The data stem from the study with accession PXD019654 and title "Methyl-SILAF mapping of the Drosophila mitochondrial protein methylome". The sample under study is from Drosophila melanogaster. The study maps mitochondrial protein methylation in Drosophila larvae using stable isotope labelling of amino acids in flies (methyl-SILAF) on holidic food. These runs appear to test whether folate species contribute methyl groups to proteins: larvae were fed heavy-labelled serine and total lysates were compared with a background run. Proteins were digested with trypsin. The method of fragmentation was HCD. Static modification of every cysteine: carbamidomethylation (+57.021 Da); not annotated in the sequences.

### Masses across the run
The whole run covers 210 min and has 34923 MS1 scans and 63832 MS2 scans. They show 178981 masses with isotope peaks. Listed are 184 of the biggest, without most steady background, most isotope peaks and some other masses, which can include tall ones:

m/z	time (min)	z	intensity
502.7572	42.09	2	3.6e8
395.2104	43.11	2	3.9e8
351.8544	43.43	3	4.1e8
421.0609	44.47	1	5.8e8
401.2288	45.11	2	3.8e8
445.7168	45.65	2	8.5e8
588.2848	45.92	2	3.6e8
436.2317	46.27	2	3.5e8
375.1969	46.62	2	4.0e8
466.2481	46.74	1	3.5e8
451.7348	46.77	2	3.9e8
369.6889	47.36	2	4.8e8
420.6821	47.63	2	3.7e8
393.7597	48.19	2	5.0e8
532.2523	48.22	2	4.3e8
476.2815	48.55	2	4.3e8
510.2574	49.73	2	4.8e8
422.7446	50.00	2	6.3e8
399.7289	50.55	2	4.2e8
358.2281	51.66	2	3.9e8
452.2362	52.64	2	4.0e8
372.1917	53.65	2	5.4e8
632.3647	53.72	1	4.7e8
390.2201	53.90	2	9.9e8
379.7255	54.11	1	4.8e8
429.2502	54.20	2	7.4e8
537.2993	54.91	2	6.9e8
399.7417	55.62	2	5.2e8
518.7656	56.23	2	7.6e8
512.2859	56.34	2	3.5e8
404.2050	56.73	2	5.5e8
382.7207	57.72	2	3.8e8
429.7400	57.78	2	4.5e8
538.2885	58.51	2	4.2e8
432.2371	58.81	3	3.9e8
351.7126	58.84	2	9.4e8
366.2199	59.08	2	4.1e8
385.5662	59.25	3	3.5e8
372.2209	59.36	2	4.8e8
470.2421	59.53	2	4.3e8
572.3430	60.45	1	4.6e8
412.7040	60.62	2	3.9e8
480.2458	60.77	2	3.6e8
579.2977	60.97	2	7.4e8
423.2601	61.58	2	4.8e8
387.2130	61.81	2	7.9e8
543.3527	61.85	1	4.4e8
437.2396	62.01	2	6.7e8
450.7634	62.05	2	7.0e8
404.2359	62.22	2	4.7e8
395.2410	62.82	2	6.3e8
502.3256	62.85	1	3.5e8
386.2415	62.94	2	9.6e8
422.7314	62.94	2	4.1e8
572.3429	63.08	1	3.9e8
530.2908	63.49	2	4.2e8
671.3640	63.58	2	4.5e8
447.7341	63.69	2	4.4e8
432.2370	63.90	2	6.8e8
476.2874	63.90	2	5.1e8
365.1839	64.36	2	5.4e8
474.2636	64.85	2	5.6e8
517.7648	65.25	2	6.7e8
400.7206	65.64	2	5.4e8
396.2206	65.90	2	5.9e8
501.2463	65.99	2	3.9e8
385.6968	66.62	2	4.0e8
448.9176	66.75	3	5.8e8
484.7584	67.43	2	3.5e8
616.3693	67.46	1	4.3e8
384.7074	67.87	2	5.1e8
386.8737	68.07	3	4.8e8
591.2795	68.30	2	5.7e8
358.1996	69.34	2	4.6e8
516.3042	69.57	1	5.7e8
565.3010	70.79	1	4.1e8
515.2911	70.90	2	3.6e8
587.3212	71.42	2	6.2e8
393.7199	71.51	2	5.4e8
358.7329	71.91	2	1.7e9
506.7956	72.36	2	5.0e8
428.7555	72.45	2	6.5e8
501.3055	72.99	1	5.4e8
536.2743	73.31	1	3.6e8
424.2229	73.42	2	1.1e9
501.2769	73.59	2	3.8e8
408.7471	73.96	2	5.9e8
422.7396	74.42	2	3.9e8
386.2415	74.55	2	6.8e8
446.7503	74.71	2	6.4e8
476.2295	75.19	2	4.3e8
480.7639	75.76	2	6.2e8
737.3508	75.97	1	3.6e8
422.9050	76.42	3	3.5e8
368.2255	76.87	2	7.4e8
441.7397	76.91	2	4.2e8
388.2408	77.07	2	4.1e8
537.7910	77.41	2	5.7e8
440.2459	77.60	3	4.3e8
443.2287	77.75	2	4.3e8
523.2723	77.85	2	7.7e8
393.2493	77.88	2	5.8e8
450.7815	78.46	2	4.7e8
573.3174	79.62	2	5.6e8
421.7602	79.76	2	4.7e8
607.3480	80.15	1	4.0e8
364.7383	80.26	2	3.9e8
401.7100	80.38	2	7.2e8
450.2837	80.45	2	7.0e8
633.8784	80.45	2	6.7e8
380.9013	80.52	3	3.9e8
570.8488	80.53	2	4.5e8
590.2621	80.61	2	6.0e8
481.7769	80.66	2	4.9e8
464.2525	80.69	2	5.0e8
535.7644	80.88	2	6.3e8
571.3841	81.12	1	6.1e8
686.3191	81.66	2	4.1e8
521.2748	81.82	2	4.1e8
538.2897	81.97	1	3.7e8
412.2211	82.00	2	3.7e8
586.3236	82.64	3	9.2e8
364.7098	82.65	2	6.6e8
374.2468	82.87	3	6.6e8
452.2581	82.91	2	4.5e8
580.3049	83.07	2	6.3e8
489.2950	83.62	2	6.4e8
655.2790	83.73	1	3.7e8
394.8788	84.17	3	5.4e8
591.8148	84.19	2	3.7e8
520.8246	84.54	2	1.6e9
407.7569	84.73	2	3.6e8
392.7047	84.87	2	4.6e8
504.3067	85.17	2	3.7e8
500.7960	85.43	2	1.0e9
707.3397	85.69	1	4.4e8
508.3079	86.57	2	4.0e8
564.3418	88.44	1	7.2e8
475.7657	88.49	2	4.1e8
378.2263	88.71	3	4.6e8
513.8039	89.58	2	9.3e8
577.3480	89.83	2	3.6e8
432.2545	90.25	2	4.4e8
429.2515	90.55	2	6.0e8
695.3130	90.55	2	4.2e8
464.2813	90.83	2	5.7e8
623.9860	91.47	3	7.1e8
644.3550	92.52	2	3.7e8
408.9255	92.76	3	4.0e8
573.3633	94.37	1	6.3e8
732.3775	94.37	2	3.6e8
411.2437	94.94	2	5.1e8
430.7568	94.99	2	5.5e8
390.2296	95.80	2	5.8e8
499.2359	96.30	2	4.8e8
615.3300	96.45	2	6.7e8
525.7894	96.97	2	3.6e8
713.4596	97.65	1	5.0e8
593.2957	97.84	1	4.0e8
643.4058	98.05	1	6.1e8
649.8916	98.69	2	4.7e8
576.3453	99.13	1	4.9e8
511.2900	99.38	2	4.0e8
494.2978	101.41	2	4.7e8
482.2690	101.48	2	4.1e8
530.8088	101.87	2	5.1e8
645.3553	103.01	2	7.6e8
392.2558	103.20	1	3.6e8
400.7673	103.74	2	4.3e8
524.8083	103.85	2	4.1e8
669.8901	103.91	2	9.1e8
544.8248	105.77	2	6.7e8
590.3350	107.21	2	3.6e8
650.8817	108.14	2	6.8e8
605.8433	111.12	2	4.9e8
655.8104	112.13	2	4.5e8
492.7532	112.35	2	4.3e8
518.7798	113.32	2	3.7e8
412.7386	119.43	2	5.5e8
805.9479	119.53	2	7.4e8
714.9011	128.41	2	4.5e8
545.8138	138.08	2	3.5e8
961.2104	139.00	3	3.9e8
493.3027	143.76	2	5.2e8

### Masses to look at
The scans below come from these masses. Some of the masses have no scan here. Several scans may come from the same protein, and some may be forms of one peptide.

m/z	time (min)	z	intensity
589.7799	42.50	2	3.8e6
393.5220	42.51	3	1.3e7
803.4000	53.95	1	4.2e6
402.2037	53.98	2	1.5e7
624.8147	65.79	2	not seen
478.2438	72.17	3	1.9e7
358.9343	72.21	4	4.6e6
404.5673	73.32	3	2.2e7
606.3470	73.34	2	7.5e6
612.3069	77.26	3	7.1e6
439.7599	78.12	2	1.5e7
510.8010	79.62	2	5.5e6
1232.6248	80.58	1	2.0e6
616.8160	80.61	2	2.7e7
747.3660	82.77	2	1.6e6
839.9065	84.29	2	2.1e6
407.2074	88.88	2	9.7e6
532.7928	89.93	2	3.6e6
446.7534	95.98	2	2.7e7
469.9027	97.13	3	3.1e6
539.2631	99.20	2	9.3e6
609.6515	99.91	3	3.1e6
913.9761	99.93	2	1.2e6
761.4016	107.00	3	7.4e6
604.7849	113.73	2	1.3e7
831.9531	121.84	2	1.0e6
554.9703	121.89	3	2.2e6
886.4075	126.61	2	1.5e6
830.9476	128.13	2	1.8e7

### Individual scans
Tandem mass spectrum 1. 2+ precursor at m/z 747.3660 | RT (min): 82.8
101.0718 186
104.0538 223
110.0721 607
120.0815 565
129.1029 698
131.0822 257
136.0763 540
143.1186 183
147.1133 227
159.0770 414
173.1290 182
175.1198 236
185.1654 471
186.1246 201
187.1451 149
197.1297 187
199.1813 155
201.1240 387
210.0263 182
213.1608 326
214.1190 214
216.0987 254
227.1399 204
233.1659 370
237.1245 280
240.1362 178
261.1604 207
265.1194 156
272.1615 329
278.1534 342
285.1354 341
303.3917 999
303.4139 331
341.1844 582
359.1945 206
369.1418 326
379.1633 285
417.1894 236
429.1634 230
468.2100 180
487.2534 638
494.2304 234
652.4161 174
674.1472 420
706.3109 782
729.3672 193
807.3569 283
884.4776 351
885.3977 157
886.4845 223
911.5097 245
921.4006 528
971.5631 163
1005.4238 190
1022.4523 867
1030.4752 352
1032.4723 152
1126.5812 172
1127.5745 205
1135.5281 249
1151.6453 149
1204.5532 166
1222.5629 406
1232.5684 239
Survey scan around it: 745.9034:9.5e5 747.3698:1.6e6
Annotated peaks: 104.0538 -> M immonium; 129.1029 -> y1-H2O; 131.0822 -> a2; 147.1133 -> y1; 159.0770 -> b2; 272.1615 -> b3; 278.1534 -> y2; 341.1844 -> b4-H2O; 359.1945 -> b4; 429.1634 -> internal PDTD; 494.2304 -> y4; 706.3109 -> y6; 807.3569 -> y7; 921.4006 -> y8; 1005.4238 -> y9-NH3; 1022.4523 -> y9; 1135.5281 -> y10; 1204.5532 -> y11-H2O; 1222.5629 -> y11
Suggested sequence: SAISLTNTPDTDMK (confident)
Protein: Hydroxysteroid dehydrogenase-like protein 2 (Hsdl2, Q9VB10)

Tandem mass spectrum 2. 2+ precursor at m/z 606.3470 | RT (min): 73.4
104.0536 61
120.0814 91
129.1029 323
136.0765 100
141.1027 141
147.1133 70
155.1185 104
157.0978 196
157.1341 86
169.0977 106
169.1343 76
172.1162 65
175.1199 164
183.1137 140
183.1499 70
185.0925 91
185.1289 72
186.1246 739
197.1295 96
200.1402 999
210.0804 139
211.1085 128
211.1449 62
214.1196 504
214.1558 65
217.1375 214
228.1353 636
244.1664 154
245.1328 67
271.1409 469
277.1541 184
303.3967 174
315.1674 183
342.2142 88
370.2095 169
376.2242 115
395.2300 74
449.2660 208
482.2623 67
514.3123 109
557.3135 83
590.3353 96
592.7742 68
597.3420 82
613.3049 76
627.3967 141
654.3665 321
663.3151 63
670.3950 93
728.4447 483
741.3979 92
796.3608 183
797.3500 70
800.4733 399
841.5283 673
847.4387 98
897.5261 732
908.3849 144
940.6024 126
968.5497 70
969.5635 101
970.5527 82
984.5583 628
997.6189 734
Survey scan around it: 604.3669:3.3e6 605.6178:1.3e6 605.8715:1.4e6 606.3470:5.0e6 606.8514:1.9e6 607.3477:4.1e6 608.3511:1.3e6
Annotated peaks: 104.0536 -> M immonium; 129.1029 -> y1-H2O; 147.1133 -> y1; 200.1402 -> a2; 211.1085 -> b2-NH3; 228.1353 -> b2; 244.1664 -> y2; 315.1674 -> b3; 395.2300 -> internal ISPP; 449.2660 -> y8++; 557.3135 -> internal PLSMK; 590.3353 -> y5; 597.3420 -> prec-H2O++; 654.3665 -> internal PPLSMK; 800.4733 -> y7; 897.5261 -> y8; 984.5583 -> y9
Suggested sequence: NISPPLSMKPK (confident)
Protein: Hydroxysteroid dehydrogenase-like protein 2 (Hsdl2, Q9VB10)

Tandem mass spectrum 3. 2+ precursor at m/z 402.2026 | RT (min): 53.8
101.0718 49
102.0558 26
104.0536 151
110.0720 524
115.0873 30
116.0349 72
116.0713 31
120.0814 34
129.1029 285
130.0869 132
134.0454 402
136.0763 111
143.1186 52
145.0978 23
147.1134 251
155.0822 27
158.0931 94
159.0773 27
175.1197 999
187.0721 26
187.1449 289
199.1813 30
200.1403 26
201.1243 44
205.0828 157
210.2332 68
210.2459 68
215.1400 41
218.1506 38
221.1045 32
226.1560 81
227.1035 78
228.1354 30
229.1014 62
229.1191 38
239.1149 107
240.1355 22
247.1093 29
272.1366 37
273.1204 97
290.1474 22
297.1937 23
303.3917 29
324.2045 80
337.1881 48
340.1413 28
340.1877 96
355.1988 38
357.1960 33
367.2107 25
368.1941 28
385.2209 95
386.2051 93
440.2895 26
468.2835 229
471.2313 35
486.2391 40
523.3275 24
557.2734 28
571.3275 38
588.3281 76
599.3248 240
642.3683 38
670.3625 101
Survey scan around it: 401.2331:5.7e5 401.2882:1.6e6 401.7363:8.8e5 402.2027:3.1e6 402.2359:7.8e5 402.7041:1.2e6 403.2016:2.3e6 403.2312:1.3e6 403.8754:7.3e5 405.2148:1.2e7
Annotated peaks: 102.0558 -> E immonium; 104.0536 -> M immonium; 116.0349 -> y1-H2O; 134.0454 -> y1; 187.0721 -> y2-H2O; 205.0828 -> y2; 226.1560 -> b2; 337.1881 -> b3-H2O; 340.1877 -> internal PEI; 355.1988 -> b3; 440.2895 -> a4; 468.2835 -> b4; 471.2313 -> internal PEIM; 571.3275 -> a5; 599.3248 -> b5; 642.3683 -> a6; 670.3625 -> b6
Suggested sequence: KPEIMAD (confident)
Protein: Hydroxysteroid dehydrogenase-like protein 2 (Hsdl2, Q9VB10)

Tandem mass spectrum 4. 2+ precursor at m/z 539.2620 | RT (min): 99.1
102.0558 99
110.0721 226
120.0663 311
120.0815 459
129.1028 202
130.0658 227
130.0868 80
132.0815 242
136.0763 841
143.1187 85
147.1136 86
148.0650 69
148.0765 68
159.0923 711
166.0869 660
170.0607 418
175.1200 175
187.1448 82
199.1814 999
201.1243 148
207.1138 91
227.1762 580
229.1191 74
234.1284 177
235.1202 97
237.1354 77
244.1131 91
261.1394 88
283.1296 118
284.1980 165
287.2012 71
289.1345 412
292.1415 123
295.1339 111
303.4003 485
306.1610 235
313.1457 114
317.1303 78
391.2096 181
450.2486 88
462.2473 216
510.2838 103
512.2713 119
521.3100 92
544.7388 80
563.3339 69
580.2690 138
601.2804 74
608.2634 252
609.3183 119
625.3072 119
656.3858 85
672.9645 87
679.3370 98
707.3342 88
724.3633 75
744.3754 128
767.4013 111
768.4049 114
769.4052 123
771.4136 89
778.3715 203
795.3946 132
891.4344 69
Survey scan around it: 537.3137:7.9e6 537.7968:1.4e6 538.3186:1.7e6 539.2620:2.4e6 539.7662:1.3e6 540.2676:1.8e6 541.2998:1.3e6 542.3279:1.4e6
Annotated peaks: 102.0558 -> y1-H2O; 110.0721 -> H immonium; 120.0663 -> y1; 120.0815 -> F immonium; 136.0763 -> Y immonium; 159.0923 -> W immonium; 283.1296 -> y2; 292.1415 -> internal GPH; 306.1610 -> a2; 313.1457 -> b5++; 391.2096 -> internal GPHV; 724.3633 -> b6; 744.3754 -> y7; 767.4013 -> a7; 795.3946 -> b7; 891.4344 -> y8
Suggested sequence: WFGPHVAYT (fairly confident)
Protein: Hydroxysteroid dehydrogenase-like protein 2 (Hsdl2, Q9VB10)

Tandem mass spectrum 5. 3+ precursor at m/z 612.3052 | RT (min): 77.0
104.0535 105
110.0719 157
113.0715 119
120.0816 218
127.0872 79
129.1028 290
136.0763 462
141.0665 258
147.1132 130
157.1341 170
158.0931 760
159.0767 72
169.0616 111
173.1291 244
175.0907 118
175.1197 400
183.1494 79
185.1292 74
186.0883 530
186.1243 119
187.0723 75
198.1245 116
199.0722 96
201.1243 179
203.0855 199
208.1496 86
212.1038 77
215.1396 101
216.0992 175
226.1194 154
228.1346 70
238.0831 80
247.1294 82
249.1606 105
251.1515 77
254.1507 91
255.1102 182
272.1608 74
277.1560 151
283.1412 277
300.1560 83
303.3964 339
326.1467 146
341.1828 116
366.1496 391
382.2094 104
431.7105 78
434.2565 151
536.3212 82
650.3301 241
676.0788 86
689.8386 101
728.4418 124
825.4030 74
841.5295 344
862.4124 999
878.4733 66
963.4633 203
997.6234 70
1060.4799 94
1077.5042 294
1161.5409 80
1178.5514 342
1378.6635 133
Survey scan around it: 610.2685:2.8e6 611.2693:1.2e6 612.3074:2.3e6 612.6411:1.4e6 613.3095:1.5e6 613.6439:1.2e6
Annotated peaks: 104.0535 -> M immonium; 141.0665 -> internal AS-H2O; 157.1341 -> internal AI-CO; 158.0931 -> a2; 159.0767 -> internal AS; 169.0616 -> b2-NH3; 173.1291 -> internal IS-CO; 175.1197 -> y1; 185.1292 -> internal AI; 186.0883 -> b2; 201.1243 -> internal IS; 215.1396 -> internal LT; 216.0992 -> internal TN; 254.1507 -> internal SAI-H2O; 255.1102 -> b3-H2O; 272.1608 -> internal SAI; 326.1467 -> b4-H2O; 431.7105 -> y7++; 434.2565 -> y3; 650.3301 -> y5; 689.8386 -> y12++; 862.4124 -> y7; 963.4633 -> y8; 1060.4799 -> y9-NH3; 1077.5042 -> y9; 1178.5514 -> y10; 1378.6635 -> y12
Suggested sequence: NASAISLTNTPDTDMKR (confident)
Protein: Hydroxysteroid dehydrogenase-like protein 2 (Hsdl2, Q9VB10)

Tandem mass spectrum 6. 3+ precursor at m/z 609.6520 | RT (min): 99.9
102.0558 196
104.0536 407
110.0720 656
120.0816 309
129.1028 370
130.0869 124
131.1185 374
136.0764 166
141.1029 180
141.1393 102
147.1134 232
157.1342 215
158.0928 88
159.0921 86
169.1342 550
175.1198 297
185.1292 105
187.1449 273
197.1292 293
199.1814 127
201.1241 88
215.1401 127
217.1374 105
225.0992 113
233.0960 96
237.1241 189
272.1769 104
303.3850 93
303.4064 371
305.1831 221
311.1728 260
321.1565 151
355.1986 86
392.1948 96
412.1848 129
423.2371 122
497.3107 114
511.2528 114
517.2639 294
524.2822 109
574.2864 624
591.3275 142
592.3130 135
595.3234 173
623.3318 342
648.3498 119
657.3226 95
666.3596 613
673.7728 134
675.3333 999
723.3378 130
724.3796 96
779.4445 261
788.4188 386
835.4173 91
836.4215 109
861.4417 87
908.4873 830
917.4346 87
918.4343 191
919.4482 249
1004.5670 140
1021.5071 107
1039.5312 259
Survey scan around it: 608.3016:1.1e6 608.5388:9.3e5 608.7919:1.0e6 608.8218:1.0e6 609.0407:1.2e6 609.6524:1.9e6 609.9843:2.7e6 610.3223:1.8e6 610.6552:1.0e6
Annotated peaks: 102.0558 -> E immonium; 104.0536 -> M immonium; 110.0720 -> H immonium; 129.1028 -> y1-H2O; 130.0869 -> y1-NH3; 147.1134 -> y1; 157.1342 -> internal AI-CO; 185.1292 -> internal AI; 187.1449 -> internal LT-CO; 197.1292 -> internal LT-H2O; 201.1241 -> y2-NH3; 215.1401 -> internal LT; 305.1831 -> y3; 423.2371 -> b4; 517.2639 -> y5; 524.2822 -> b5; 574.2864 -> y6; 595.3234 -> b6; 648.3498 -> b7-H2O; 657.3226 -> y7-H2O; 666.3596 -> b7; 675.3333 -> y7; 779.4445 -> b8; 788.4188 -> y8; 908.4873 -> b9; 1039.5312 -> b10
Suggested sequence: TAIHTAAIEMLTGPDSAK (confident)
Protein: Hydroxysteroid dehydrogenase-like protein 2 (Hsdl2, Q9VB10)

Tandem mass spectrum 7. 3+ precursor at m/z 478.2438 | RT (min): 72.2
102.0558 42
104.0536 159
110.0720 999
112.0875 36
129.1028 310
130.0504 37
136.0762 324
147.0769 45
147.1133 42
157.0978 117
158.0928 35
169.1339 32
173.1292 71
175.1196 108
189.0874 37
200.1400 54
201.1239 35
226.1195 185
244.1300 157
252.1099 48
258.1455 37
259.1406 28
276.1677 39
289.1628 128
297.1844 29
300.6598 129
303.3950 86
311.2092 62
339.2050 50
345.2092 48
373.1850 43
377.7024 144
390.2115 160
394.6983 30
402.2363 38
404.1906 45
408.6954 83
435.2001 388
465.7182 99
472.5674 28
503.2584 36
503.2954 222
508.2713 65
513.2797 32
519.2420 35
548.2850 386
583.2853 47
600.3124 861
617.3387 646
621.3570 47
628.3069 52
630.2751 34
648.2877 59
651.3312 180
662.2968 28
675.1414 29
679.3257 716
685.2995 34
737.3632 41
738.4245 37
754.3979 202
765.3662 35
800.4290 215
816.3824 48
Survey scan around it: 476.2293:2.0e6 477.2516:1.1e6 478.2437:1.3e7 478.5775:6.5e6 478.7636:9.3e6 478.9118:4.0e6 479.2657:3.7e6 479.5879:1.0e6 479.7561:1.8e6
Annotated peaks: 104.0536 -> M immonium; 110.0720 -> H immonium; 112.0875 -> R-NH3 immonium; 136.0762 -> Y immonium; 158.0928 -> y1-NH3; 175.1196 -> y1; 252.1099 -> internal HN; 259.1406 -> y2-NH3; 276.1677 -> y2; 300.6598 -> y5-NH3++; 373.1850 -> y3-NH3; 377.7024 -> y6++; 390.2115 -> y3; 408.6954 -> b6++; 435.2001 -> b3; 465.7182 -> b7++; 472.5674 -> prec-NH3+++; 503.2954 -> y4; 548.2850 -> b4; 600.3124 -> y5-NH3; 617.3387 -> y5; 651.3312 -> a5; 662.2968 -> b5-NH3; 679.3257 -> b5; 754.3979 -> y6; 816.3824 -> b6
Suggested sequence: RYDLMHNINTR (confident)
Protein: Hydroxysteroid dehydrogenase-like protein 2 (Hsdl2, Q9VB10)

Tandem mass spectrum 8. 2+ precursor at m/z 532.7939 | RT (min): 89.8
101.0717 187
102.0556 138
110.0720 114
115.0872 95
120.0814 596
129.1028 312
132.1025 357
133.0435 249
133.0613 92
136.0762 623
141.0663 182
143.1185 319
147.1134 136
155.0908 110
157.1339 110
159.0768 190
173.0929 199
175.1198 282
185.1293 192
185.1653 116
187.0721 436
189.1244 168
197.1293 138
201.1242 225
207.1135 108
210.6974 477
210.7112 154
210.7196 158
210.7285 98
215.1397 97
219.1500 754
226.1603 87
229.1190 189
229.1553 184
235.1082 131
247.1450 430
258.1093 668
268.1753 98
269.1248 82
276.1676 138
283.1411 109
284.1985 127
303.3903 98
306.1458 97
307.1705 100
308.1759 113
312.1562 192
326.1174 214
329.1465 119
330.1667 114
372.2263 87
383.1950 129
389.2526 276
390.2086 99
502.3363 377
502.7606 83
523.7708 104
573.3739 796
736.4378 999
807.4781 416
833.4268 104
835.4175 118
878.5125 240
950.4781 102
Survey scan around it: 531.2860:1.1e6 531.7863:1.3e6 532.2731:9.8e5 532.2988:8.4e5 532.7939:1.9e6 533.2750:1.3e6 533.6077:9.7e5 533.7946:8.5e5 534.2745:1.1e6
Annotated peaks: 136.0762 -> Y immonium; 159.0768 -> a2; 175.1198 -> y1; 187.0721 -> b2; 258.1093 -> b3; 276.1676 -> y2; 306.1458 -> internal AAY; 329.1465 -> b4; 372.2263 -> y3-NH3; 389.2526 -> y3; 502.3363 -> y4; 573.3739 -> y5; 736.4378 -> y6; 807.4781 -> y7; 878.5125 -> y8
Suggested sequence: ADAAYAILTR (confident)
Protein: Hydroxysteroid dehydrogenase-like protein 2 (Hsdl2, Q9VB10)

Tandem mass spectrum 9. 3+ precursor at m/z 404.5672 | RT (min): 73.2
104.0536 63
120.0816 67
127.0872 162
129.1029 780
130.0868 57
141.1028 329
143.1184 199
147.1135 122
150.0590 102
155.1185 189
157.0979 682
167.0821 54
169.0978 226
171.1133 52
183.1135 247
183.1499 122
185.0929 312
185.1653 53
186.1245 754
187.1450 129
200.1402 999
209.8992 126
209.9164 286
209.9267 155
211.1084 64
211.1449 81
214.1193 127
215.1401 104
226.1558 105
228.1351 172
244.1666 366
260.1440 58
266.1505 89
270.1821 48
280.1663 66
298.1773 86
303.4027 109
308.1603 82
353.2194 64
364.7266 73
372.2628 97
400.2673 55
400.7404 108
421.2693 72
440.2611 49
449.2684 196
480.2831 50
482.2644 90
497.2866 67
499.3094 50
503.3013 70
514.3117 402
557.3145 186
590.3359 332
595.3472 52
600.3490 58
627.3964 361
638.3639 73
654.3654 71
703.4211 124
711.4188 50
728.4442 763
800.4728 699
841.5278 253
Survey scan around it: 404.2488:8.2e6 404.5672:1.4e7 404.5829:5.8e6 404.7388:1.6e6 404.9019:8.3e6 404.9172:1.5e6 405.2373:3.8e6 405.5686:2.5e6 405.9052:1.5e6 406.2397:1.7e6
Same neutral mass as scan 2, at another charge and at about the same time. The peaks in common include scan 2's b2, y1, y2, y5, y7 and y8++.
Annotated peaks: 104.0536 -> M immonium; 129.1029 -> y1-H2O; 130.0868 -> y1-NH3; 147.1135 -> y1; 200.1402 -> a2; 211.1084 -> b2-NH3; 226.1558 -> y2-H2O; 228.1351 -> b2; 244.1666 -> y2; 280.1663 -> internal ISP-H2O; 298.1773 -> internal ISP; 372.2628 -> y3; 400.7404 -> y7++; 440.2611 -> y8-H2O++; 449.2684 -> y8++; 503.3013 -> y4; 557.3145 -> internal PLSMK; 590.3359 -> y5; 654.3654 -> internal PPLSMK; 703.4211 -> y6; 800.4728 -> y7
Suggested sequence: NISPPLSMKPK (confident)
Protein: Hydroxysteroid dehydrogenase-like protein 2 (Hsdl2, Q9VB10)

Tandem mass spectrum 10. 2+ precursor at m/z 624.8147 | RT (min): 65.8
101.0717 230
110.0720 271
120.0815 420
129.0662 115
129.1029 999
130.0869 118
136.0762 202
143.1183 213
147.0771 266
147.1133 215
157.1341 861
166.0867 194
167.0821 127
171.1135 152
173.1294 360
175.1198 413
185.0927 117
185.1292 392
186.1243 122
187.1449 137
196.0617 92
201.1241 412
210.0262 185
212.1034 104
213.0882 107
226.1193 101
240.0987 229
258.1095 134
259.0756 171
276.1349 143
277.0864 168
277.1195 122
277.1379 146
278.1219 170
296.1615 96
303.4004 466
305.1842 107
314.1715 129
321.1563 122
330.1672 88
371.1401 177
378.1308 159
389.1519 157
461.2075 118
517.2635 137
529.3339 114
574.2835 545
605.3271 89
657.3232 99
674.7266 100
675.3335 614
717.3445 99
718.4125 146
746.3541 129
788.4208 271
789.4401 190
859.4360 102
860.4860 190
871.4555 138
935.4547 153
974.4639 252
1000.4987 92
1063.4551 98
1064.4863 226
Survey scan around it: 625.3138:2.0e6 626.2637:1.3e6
Compared with scan 6, this peptide measures about 578.32 Da lighter. The peaks in common include that scan's y1, y3, y5 and y8. Shifted by that mass: that scan's b10 to 461.2075 (b4 here).
Annotated peaks: 129.1029 -> y1-H2O; 130.0869 -> y1-NH3; 147.1133 -> y1; 157.1341 -> a2; 185.1292 -> b2; 201.1241 -> y2-NH3; 296.1615 -> b3-H2O; 305.1842 -> y3; 314.1715 -> b3; 461.2075 -> b4; 517.2635 -> y5; 657.3232 -> b6-H2O; 675.3335 -> b6; 788.4208 -> y8; 871.4555 -> y9-CH4SO; 935.4547 -> y9; 1000.4987 -> y10-CH4SO; 1064.4863 -> y10
Suggested sequence: AIEM(+15.99)LTGPDSAK (confident)
Protein: Hydroxysteroid dehydrogenase-like protein 2 (Hsdl2, Q9VB10)

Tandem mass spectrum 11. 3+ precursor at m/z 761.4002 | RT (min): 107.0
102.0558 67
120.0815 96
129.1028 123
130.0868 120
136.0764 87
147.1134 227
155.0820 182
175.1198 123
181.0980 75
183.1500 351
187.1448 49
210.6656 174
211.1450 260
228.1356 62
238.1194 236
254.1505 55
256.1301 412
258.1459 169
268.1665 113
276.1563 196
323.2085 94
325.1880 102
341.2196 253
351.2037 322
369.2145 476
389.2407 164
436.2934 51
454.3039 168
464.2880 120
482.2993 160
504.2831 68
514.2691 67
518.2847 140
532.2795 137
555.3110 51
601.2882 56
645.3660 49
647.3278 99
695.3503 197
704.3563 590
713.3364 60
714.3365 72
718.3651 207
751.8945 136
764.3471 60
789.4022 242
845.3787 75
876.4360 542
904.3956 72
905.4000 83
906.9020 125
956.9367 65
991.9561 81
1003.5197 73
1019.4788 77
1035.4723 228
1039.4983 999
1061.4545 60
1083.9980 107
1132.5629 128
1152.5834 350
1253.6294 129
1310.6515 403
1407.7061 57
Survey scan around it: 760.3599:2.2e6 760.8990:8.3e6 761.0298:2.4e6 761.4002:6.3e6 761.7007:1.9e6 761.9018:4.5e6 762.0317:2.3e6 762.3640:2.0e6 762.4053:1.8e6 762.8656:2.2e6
Annotated peaks: 102.0558 -> E immonium; 129.1028 -> y1-H2O; 130.0868 -> y1-NH3; 136.0764 -> Y immonium; 147.1134 -> y1; 155.0820 -> b2-H2O; 183.1500 -> internal LP-CO; 211.1450 -> internal LP; 238.1194 -> internal PGT-H2O; 256.1301 -> internal PGT; 258.1459 -> y2-H2O; 268.1665 -> internal LPG; 276.1563 -> y2; 369.2145 -> internal LPGT; 389.2407 -> y3; 436.2934 -> internal PKLP; 518.2847 -> y4; 532.2795 -> internal PGTIY; 647.3278 -> y5; 695.3503 -> y13-H2O++; 704.3563 -> y13++; 718.3651 -> y6; 751.8945 -> y14-H2O++; 789.4022 -> y7; 876.4360 -> y8; 1003.5197 -> b19++; 1039.4983 -> y9; 1152.5834 -> y10; 1253.6294 -> y11; 1310.6515 -> y12; 1407.7061 -> y13
Suggested sequence: TAEPHPKLPGTIYSAAEEIEK via the M+1 peak (confident)
Protein: Hydroxysteroid dehydrogenase-like protein 2 (Hsdl2, Q9VB10)

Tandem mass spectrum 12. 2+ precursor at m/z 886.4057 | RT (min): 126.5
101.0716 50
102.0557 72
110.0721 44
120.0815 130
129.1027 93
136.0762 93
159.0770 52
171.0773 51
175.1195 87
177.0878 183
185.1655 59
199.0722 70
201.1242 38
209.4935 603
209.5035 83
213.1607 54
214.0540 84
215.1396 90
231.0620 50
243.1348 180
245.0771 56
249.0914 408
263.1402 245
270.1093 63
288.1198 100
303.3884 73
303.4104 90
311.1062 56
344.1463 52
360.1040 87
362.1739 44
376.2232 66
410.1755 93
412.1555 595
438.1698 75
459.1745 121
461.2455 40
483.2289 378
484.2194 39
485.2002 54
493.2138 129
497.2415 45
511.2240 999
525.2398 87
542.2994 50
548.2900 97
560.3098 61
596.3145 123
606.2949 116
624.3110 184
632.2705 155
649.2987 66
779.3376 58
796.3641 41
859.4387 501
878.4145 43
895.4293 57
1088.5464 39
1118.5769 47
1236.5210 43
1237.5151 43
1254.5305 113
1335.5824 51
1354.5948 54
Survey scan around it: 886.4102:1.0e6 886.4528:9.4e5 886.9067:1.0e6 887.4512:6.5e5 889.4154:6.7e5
Annotated peaks: 101.0716 -> a1; 102.0557 -> E immonium; 120.0815 -> F immonium; 159.0770 -> y2-H2O; 177.0878 -> y2; 199.0722 -> b2-NH3; 288.1198 -> y3-H2O; 484.2194 -> b5-H2O; 485.2002 -> b5-NH3; 632.2705 -> b6-NH3; 649.2987 -> b6; 779.3376 -> b7-NH3; 796.3641 -> b7; 878.4145 -> b8-NH3; 895.4293 -> b8; 1236.5210 -> b11-H2O; 1237.5151 -> b11-NH3; 1254.5305 -> b11; 1335.5824 -> b12-H2O
Suggested sequence: QSTGQFFVDDEVLESA (fairly confident)
Protein: Hydroxysteroid dehydrogenase-like protein 2 (Hsdl2, Q9VB10)

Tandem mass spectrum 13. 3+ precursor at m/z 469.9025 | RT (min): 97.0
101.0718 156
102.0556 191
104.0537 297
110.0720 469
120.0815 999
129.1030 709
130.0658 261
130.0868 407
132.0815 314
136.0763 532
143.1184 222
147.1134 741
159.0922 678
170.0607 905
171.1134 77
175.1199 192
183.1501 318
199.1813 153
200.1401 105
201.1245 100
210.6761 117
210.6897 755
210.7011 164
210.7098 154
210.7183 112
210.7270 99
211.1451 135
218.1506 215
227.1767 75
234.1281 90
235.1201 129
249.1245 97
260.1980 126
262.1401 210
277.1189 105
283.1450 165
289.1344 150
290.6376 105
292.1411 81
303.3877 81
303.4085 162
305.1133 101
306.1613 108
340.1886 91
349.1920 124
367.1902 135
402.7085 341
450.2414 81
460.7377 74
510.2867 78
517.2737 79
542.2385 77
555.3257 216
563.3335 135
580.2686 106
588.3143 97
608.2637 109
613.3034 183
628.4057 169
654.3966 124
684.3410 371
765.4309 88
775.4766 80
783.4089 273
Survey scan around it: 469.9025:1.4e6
Annotated peaks: 104.0537 -> M immonium; 110.0720 -> H immonium; 120.0815 -> F immonium; 129.1030 -> y1-H2O; 130.0868 -> y1-NH3; 136.0763 -> Y immonium; 147.1134 -> y1; 159.0922 -> W immonium; 200.1401 -> y2-H2O; 201.1245 -> y2-NH3; 218.1506 -> y2; 292.1411 -> internal GPH; 306.1613 -> a2; 349.1920 -> y3; 450.2414 -> y4; 460.7377 -> y8++; 613.3034 -> y5; 684.3410 -> y6; 783.4089 -> y7
Suggested sequence: WFGPHVAYTMAK (confident)
Protein: Hydroxysteroid dehydrogenase-like protein 2 (Hsdl2, Q9VB10)

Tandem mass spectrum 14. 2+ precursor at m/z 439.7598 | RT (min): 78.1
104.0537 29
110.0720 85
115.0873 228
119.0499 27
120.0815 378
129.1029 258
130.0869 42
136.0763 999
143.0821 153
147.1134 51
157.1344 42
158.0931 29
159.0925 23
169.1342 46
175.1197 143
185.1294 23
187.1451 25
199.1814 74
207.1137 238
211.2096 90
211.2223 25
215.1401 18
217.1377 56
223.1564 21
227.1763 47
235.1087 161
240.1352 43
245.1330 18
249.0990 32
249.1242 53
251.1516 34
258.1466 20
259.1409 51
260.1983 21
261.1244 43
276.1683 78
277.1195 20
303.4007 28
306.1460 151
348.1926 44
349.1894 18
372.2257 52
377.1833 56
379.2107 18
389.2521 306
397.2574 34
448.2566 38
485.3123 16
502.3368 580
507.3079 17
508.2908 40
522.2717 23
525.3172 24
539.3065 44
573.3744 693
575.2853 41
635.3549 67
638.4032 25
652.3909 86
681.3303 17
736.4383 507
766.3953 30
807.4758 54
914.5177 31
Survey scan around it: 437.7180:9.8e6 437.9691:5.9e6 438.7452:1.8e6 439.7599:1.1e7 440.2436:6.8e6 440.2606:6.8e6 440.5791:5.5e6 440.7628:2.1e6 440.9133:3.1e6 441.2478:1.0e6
Relative to scan 8, the neutral mass is about 186.07 Da lighter. Recurring here: that scan's y1, y2, y3, y4, y5, y6 and y7. Moved by the same mass: scan 8's b4 to 143.0821 (b2 here).
Annotated peaks: 115.0873 -> a2; 136.0763 -> Y immonium; 143.0821 -> b2; 157.1344 -> internal AI-CO; 158.0931 -> y1-NH3; 175.1197 -> y1; 185.1294 -> internal AI; 187.1451 -> internal LT-CO; 199.1814 -> internal IL-CO; 207.1137 -> internal AY-CO; 215.1401 -> internal LT; 227.1763 -> internal IL; 235.1087 -> internal AY; 259.1409 -> y2-NH3; 276.1683 -> y2; 306.1460 -> b3; 348.1926 -> internal YAI; 349.1894 -> a4; 372.2257 -> y3-NH3; 377.1833 -> b4; 389.2521 -> y3; 485.3123 -> y4-NH3; 502.3368 -> y4; 573.3744 -> y5; 736.4383 -> y6; 807.4758 -> y7
Suggested sequence: AAYAILTR (confident)
Protein: Hydroxysteroid dehydrogenase-like protein 2 (Hsdl2, Q9VB10)

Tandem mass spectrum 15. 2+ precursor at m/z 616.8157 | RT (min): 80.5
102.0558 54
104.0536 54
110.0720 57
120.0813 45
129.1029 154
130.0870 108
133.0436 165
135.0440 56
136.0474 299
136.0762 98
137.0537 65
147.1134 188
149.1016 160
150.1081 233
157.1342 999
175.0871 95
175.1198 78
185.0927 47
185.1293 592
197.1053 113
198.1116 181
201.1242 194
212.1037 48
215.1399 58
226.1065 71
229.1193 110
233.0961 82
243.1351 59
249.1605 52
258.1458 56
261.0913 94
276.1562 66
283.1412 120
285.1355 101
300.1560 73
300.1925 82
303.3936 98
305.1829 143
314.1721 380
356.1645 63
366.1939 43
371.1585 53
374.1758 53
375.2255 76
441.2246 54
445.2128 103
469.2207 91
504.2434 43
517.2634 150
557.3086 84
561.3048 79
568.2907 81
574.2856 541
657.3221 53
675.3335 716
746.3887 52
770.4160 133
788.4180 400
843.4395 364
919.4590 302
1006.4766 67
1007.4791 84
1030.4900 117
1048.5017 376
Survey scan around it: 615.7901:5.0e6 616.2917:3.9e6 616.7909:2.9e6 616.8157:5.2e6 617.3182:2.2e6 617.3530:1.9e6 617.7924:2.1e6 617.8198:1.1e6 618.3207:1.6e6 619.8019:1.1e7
Compared with scan 10, the neutral mass is about 16.00 Da lighter. Shared peaks include that scan's b2, b3, y1, y3, y5 and y8. Shifted by that mass: that scan's b4 to 445.2128, y9 to 919.4590, y10 to 1048.5017.
Annotated peaks: 102.0558 -> E immonium; 104.0536 -> M immonium; 129.1029 -> y1-H2O; 130.0870 -> y1-NH3; 147.1134 -> y1; 157.1342 -> a2; 185.1293 -> b2; 201.1242 -> y2-NH3; 215.1399 -> internal LT; 233.0961 -> internal EM-CO; 243.1351 -> internal IE; 261.0913 -> internal EM; 305.1829 -> y3; 314.1721 -> b3; 356.1645 -> internal IEM-H2O; 371.1585 -> internal TGPD; 374.1758 -> internal IEM; 445.2128 -> b4; 517.2634 -> y5; 574.2856 -> y6; 657.3221 -> y7-H2O; 675.3335 -> y7; 788.4180 -> y8; 919.4590 -> y9; 1030.4900 -> y10-H2O; 1048.5017 -> y10
Suggested sequence: AIEMLTGPDSAK (confident)
Protein: Hydroxysteroid dehydrogenase-like protein 2 (Hsdl2, Q9VB10)

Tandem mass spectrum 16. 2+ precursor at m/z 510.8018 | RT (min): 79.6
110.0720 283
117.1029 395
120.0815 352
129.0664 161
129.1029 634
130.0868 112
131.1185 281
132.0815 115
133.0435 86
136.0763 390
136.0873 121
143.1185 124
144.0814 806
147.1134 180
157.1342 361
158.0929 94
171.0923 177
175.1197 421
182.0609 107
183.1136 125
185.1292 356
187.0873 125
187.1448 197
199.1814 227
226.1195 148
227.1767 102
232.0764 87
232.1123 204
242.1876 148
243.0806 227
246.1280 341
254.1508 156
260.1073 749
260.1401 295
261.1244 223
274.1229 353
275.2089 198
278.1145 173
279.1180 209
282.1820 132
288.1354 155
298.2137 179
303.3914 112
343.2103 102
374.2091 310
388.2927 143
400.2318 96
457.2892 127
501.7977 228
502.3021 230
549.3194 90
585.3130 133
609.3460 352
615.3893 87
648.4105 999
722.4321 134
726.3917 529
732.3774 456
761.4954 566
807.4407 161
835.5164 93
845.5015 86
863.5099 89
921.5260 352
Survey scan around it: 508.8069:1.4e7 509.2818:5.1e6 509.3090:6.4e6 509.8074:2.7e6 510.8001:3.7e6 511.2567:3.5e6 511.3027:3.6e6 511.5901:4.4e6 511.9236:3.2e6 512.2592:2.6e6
Annotated peaks: 129.1029 -> y1-H2O; 130.0868 -> y1-NH3; 133.0435 -> C(cam) immonium; 136.0763 -> Y immonium; 147.1134 -> y1; 232.1123 -> a2; 260.1073 -> b2; 275.2089 -> y2; 374.2091 -> internal LPY; 388.2927 -> y3; 501.7977 -> prec-H2O++; 502.3021 -> internal PYLK; 648.4105 -> y5; 761.4954 -> y6; 921.5260 -> y7
Suggested sequence: VCLPYLKK (confident)
Protein: Hydroxysteroid dehydrogenase-like protein 2 (Hsdl2, Q9VB10)

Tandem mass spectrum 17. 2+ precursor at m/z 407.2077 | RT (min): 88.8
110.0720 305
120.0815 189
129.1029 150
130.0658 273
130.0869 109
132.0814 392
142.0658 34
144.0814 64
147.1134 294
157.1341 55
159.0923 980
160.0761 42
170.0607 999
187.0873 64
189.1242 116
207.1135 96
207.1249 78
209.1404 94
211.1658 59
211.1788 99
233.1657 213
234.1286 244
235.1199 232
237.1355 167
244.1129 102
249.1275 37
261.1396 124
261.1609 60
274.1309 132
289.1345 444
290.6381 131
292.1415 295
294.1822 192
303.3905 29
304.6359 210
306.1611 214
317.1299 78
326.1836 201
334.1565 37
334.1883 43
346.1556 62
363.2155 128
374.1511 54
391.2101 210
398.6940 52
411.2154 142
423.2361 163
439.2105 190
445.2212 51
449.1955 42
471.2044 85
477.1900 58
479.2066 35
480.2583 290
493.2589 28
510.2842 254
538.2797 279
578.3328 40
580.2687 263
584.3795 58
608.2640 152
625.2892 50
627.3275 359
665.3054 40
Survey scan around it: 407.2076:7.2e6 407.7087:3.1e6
Annotated peaks: 110.0720 -> H immonium; 120.0815 -> F immonium; 159.0923 -> W immonium; 189.1242 -> y2; 292.1415 -> internal GPH; 306.1611 -> a2; 326.1836 -> y3; 334.1565 -> b2; 334.1883 -> internal PHV; 391.2101 -> internal GPHV; 398.6940 -> prec-NH3++; 423.2361 -> y4; 439.2105 -> internal FGPH; 480.2583 -> y5; 625.2892 -> b5; 627.3275 -> y6
Suggested sequence: WFGPHVA (fairly confident)
Protein: Hydroxysteroid dehydrogenase-like protein 2 (Hsdl2, Q9VB10)

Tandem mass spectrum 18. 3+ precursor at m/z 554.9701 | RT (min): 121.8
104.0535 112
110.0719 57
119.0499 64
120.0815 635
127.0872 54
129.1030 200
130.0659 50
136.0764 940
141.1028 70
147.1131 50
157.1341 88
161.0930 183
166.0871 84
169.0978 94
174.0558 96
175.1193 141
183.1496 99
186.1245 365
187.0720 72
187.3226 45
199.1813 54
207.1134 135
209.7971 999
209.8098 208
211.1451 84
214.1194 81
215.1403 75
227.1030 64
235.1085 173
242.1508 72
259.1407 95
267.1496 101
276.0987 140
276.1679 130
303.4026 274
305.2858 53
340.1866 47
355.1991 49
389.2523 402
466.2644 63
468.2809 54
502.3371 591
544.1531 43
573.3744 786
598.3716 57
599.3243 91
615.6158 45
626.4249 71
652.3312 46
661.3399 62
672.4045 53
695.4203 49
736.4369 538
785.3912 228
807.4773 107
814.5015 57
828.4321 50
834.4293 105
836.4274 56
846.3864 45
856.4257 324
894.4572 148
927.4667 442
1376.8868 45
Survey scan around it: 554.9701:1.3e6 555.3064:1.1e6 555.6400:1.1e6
Relative to scan 8, this peptide measures about 598.32 Da heavier. The peaks in common include that scan's y1, y2, y3, y4, y5, y6 and y7. Shifted by that mass: that scan's b2 to 785.3912 (b7 here), b3 to 856.4257 (b8 here), b4 to 927.4667 (b9 here).
Annotated peaks: 104.0535 -> M immonium; 136.0764 -> Y immonium; 169.0978 -> b3-H2O++; 175.1193 -> y1; 186.1245 -> y3-H2O++; 187.0720 -> internal AD; 207.1134 -> internal AY-CO; 215.1403 -> internal LT; 227.1030 -> internal PE; 235.1085 -> internal AY; 259.1407 -> y2-NH3; 276.1679 -> y2; 340.1866 -> internal PEI; 355.1991 -> b3; 389.2523 -> y3; 468.2809 -> b4; 502.3371 -> y4; 573.3744 -> y5; 599.3243 -> b5; 736.4369 -> y6; 785.3912 -> b7; 807.4773 -> y7; 828.4321 -> a8; 856.4257 -> b8; 927.4667 -> b9
Suggested sequence: KPEIMADAAYAILTR (confident)
Protein: Hydroxysteroid dehydrogenase-like protein 2 (Hsdl2, Q9VB10)

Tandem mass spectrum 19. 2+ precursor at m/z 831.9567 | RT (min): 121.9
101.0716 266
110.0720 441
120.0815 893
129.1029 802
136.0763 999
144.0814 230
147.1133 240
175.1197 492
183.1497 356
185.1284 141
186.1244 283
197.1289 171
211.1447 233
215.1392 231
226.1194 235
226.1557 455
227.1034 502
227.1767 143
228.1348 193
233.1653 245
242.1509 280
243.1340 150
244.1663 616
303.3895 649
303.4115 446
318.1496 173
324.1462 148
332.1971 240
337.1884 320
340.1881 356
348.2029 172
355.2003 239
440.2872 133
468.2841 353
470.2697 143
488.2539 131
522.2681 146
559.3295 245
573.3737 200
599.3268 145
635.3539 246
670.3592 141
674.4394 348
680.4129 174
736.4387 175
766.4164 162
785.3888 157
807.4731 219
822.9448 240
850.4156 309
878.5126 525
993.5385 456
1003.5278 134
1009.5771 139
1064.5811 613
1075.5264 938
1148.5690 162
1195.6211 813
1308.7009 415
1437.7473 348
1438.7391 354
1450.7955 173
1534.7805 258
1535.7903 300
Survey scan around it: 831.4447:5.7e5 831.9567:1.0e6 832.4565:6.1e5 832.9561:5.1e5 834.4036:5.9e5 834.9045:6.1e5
The same neutral mass as scan 18, at another charge and at about the same time. Shared peaks include scan 18's b3, b4, b5, b7, y1, y5, y6 and y7.
Annotated peaks: 136.0763 -> Y immonium; 175.1197 -> y1; 226.1557 -> b2; 337.1884 -> b3-H2O; 340.1881 -> internal PEI; 355.2003 -> b3; 440.2872 -> a4; 468.2841 -> b4; 573.3737 -> y5; 599.3268 -> b5; 670.3592 -> b6; 736.4387 -> y6; 785.3888 -> b7; 807.4731 -> y7; 822.9448 -> prec-H2O++; 878.5126 -> y8; 993.5385 -> y9; 1064.5811 -> y10; 1195.6211 -> y11; 1308.7009 -> y12; 1437.7473 -> y13; 1438.7391 -> y13 13C
Suggested sequence: KPEIMADAAYAILTR (fairly confident)
Protein: Hydroxysteroid dehydrogenase-like protein 2 (Hsdl2, Q9VB10)

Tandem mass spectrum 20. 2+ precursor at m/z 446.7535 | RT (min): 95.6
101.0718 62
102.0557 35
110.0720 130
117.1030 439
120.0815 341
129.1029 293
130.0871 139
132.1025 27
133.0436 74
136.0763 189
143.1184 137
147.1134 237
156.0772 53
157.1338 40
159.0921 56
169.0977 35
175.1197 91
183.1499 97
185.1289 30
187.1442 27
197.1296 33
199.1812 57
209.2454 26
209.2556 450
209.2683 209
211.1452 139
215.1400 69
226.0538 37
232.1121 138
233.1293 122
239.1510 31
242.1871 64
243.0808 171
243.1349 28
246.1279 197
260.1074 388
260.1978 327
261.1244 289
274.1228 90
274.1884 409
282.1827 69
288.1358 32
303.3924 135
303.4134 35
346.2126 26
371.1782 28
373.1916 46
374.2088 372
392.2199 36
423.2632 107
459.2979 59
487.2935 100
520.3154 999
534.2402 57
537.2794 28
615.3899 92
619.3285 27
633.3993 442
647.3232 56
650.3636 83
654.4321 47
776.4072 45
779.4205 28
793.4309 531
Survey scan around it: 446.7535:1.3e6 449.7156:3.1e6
Against scan 16, this peptide measures about 128.10 Da lighter. The peaks in common include scan 16's b2 and y1. Moved by the same mass: that scan's y3 to 260.1978 (y2 here), y5 to 520.3154 (y4 here), y6 to 633.3993 (y5 here), y7 to 793.4309 (y6 here).
Annotated peaks: 129.1029 -> y1-H2O; 130.0871 -> y1-NH3; 133.0436 -> C(cam) immonium; 136.0763 -> Y immonium; 147.1134 -> y1; 232.1121 -> a2; 242.1871 -> y2-H2O; 260.1074 -> b2; 260.1978 -> y2; 371.1782 -> internal CLP; 373.1916 -> b3; 374.2088 -> internal LPY; 423.2632 -> y3; 487.2935 -> internal LPYL; 520.3154 -> y4; 534.2402 -> internal CLPY; 633.3993 -> y5; 776.4072 -> y6-NH3; 793.4309 -> y6
Suggested sequence: VCLPYLK (confident)
Protein: Hydroxysteroid dehydrogenase-like protein 2 (Hsdl2, Q9VB10)

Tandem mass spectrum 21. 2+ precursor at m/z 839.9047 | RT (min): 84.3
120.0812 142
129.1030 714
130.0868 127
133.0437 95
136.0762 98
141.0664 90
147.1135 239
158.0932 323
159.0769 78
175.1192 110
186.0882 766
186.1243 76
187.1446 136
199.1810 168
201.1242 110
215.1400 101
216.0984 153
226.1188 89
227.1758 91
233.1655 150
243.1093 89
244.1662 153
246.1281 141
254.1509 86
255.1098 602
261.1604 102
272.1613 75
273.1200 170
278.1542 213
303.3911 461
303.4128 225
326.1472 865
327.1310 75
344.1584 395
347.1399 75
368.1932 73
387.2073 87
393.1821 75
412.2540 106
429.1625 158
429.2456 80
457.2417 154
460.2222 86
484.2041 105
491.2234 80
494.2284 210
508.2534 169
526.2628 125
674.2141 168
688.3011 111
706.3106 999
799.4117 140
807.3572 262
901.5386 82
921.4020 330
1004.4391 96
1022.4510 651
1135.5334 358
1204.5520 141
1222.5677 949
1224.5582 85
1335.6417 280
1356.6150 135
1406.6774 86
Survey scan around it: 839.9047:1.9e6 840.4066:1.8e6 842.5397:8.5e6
Compared with scan 5, this peptide measures about 156.10 Da lighter. Recurring here: scan 5's b2. Shifted by that mass: that scan's y3 to 278.1542 (y2 here), y5 to 494.2284 (y4 here), y7 to 706.3106 (y6 here), y8 to 807.3572 (y7 here), y9 to 921.4020 (y8 here).
Annotated peaks: 129.1030 -> y1-H2O; 130.0868 -> y1-NH3; 141.0664 -> internal AS-H2O; 147.1135 -> y1; 158.0932 -> a2; 159.0769 -> internal AS; 186.0882 -> b2; 187.1446 -> internal LT-CO; 201.1242 -> internal IS; 215.1400 -> internal LT; 216.0984 -> internal TN; 254.1509 -> internal SAI-H2O; 255.1098 -> b3-H2O; 272.1613 -> internal SAI; 273.1200 -> b3; 278.1542 -> y2; 326.1472 -> b4-H2O; 327.1310 -> b4-NH3; 344.1584 -> b4; 393.1821 -> y3; 429.1625 -> internal PDTD; 429.2456 -> a5; 457.2417 -> b5; 494.2284 -> y4; 526.2628 -> b6-H2O; 688.3011 -> y6-H2O; 706.3106 -> y6; 807.3572 -> y7; 921.4020 -> y8; 1004.4391 -> y9-H2O; 1022.4510 -> y9; 1135.5334 -> y10; 1204.5520 -> y11-H2O; 1222.5677 -> y11; 1335.6417 -> y12; 1406.6774 -> y13
Suggested sequence: NASAISLTNTPDTDMK (confident)
Protein: Hydroxysteroid dehydrogenase-like protein 2 (Hsdl2, Q9VB10)

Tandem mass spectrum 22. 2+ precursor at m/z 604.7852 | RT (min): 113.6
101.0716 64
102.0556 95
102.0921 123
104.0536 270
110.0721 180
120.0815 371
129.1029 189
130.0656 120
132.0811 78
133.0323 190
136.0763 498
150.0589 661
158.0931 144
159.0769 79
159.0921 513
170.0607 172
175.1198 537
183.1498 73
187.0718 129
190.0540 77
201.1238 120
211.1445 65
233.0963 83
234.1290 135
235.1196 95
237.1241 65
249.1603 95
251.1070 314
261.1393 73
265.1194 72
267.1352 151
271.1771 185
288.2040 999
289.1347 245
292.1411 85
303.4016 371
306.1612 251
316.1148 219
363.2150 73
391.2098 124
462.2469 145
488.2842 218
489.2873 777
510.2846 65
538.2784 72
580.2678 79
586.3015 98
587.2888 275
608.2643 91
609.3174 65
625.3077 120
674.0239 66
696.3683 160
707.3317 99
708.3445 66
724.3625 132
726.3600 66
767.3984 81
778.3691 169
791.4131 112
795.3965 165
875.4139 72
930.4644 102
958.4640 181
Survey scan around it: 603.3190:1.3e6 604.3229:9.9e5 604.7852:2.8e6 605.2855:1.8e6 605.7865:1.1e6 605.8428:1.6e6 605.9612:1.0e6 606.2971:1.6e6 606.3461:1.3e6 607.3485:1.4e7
Against scan 4, this peptide measures about 131.05 Da heavier. Recurring here: scan 4's b6 and b7. Moved by the same mass: that scan's y1 to 251.1070 (y2 here), y7 to 875.4139 (y8 here).
Annotated peaks: 104.0536 -> M immonium; 110.0721 -> H immonium; 120.0815 -> F immonium; 136.0763 -> Y immonium; 150.0589 -> y1; 159.0921 -> W immonium; 233.0963 -> y2-H2O; 251.1070 -> y2; 292.1411 -> internal GPH; 306.1612 -> a2; 391.2098 -> internal GPHV; 696.3683 -> a6; 724.3625 -> b6; 767.3984 -> a7; 795.3965 -> b7; 875.4139 -> y8; 930.4644 -> a8; 958.4640 -> b8
Suggested sequence: WFGPHVAYTM (confident)
Protein: Hydroxysteroid dehydrogenase-like protein 2 (Hsdl2, Q9VB10)

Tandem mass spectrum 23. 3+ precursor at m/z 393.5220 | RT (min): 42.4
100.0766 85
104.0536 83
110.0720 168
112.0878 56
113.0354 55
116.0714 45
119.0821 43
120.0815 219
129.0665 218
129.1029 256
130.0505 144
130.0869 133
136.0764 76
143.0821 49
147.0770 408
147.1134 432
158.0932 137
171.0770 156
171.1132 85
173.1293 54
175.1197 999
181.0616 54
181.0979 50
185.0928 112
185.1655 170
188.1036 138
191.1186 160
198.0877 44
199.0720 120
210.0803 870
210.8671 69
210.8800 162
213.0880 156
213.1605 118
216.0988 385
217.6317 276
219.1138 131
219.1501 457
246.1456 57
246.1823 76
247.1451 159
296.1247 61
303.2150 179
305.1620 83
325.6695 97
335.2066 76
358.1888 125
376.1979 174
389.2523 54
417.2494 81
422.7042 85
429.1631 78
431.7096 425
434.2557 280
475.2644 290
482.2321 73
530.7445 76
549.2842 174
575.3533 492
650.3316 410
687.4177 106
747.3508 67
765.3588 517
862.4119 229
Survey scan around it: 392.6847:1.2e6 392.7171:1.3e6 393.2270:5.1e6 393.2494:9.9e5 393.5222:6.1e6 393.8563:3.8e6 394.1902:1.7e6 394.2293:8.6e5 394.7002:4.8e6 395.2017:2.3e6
Relative to scan 5, the neutral mass is about 656.35 Da lighter. Shared peaks include scan 5's y1, y3, y5, y7 and y7++.
Annotated peaks: 104.0536 -> M immonium; 112.0878 -> R-NH3 immonium; 158.0932 -> y1-NH3; 175.1197 -> y1; 185.0928 -> internal PD-CO; 188.1036 -> a2; 198.0877 -> b2-H2O; 199.0720 -> b2-NH3; 213.0880 -> internal PD; 216.0988 -> b2; 217.6317 -> y3++; 303.2150 -> y2; 325.6695 -> y5++; 422.7042 -> y7-H2O++; 429.1631 -> internal PDTD; 431.7096 -> y7++; 434.2557 -> y3; 482.2321 -> y8++; 530.7445 -> y9-NH3++; 549.2842 -> y4; 650.3316 -> y5; 747.3508 -> y6-H2O; 765.3588 -> y6; 862.4119 -> y7
Suggested sequence: TNTPDTDMKR (confident)
Protein: Hydroxysteroid dehydrogenase-like protein 2 (Hsdl2, Q9VB10)

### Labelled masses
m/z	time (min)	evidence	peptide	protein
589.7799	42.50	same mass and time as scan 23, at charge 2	TNTPDTDMKR	Hsdl2
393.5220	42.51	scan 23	TNTPDTDMKR	Hsdl2
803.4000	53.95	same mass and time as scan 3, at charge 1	KPEIMAD	Hsdl2
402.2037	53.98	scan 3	KPEIMAD	Hsdl2
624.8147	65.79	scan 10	AIEM(+15.99)LTGPDSAK	Hsdl2
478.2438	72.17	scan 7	RYDLMHNINTR	Hsdl2
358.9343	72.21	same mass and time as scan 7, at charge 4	RYDLMHNINTR	Hsdl2
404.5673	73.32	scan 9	NISPPLSMKPK	Hsdl2
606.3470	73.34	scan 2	NISPPLSMKPK	Hsdl2
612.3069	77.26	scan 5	NASAISLTNTPDTDMKR	Hsdl2
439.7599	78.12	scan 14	AAYAILTR	Hsdl2
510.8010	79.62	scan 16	VCLPYLKK	Hsdl2
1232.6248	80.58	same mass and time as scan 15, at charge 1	AIEMLTGPDSAK	Hsdl2
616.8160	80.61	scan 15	AIEMLTGPDSAK	Hsdl2
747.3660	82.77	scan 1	SAISLTNTPDTDMK	Hsdl2
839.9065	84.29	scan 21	NASAISLTNTPDTDMK	Hsdl2
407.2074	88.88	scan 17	WFGPHVA	Hsdl2
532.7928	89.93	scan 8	ADAAYAILTR	Hsdl2
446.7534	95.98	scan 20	VCLPYLK	Hsdl2
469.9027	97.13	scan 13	WFGPHVAYTMAK	Hsdl2
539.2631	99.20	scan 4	WFGPHVAYT	Hsdl2
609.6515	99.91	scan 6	TAIHTAAIEMLTGPDSAK	Hsdl2
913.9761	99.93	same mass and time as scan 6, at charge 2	TAIHTAAIEMLTGPDSAK	Hsdl2
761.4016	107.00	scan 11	TAEPHPKLPGTIYSAAEEIEK via the M+1 peak	Hsdl2
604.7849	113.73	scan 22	WFGPHVAYTM	Hsdl2
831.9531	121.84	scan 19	KPEIMADAAYAILTR	Hsdl2
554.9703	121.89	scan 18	KPEIMADAAYAILTR	Hsdl2
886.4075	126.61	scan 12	QSTGQFFVDDEVLESA	Hsdl2
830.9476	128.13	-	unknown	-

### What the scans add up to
- Scans 1, 2, 3, 4, 5, 6, 7, 8, 9, 10, 11, 12, 13, 14, 15, 16, 17, 18, 19, 20, 21, 22 and 23: 20 peptides of Hydroxysteroid dehydrogenase-like protein 2 (Hsdl2, Q9VB10). These scans cover residues 42-62, 100-126, 134-141, 149-171, 199-216, 220-234 and 238-253 of its 412 residues.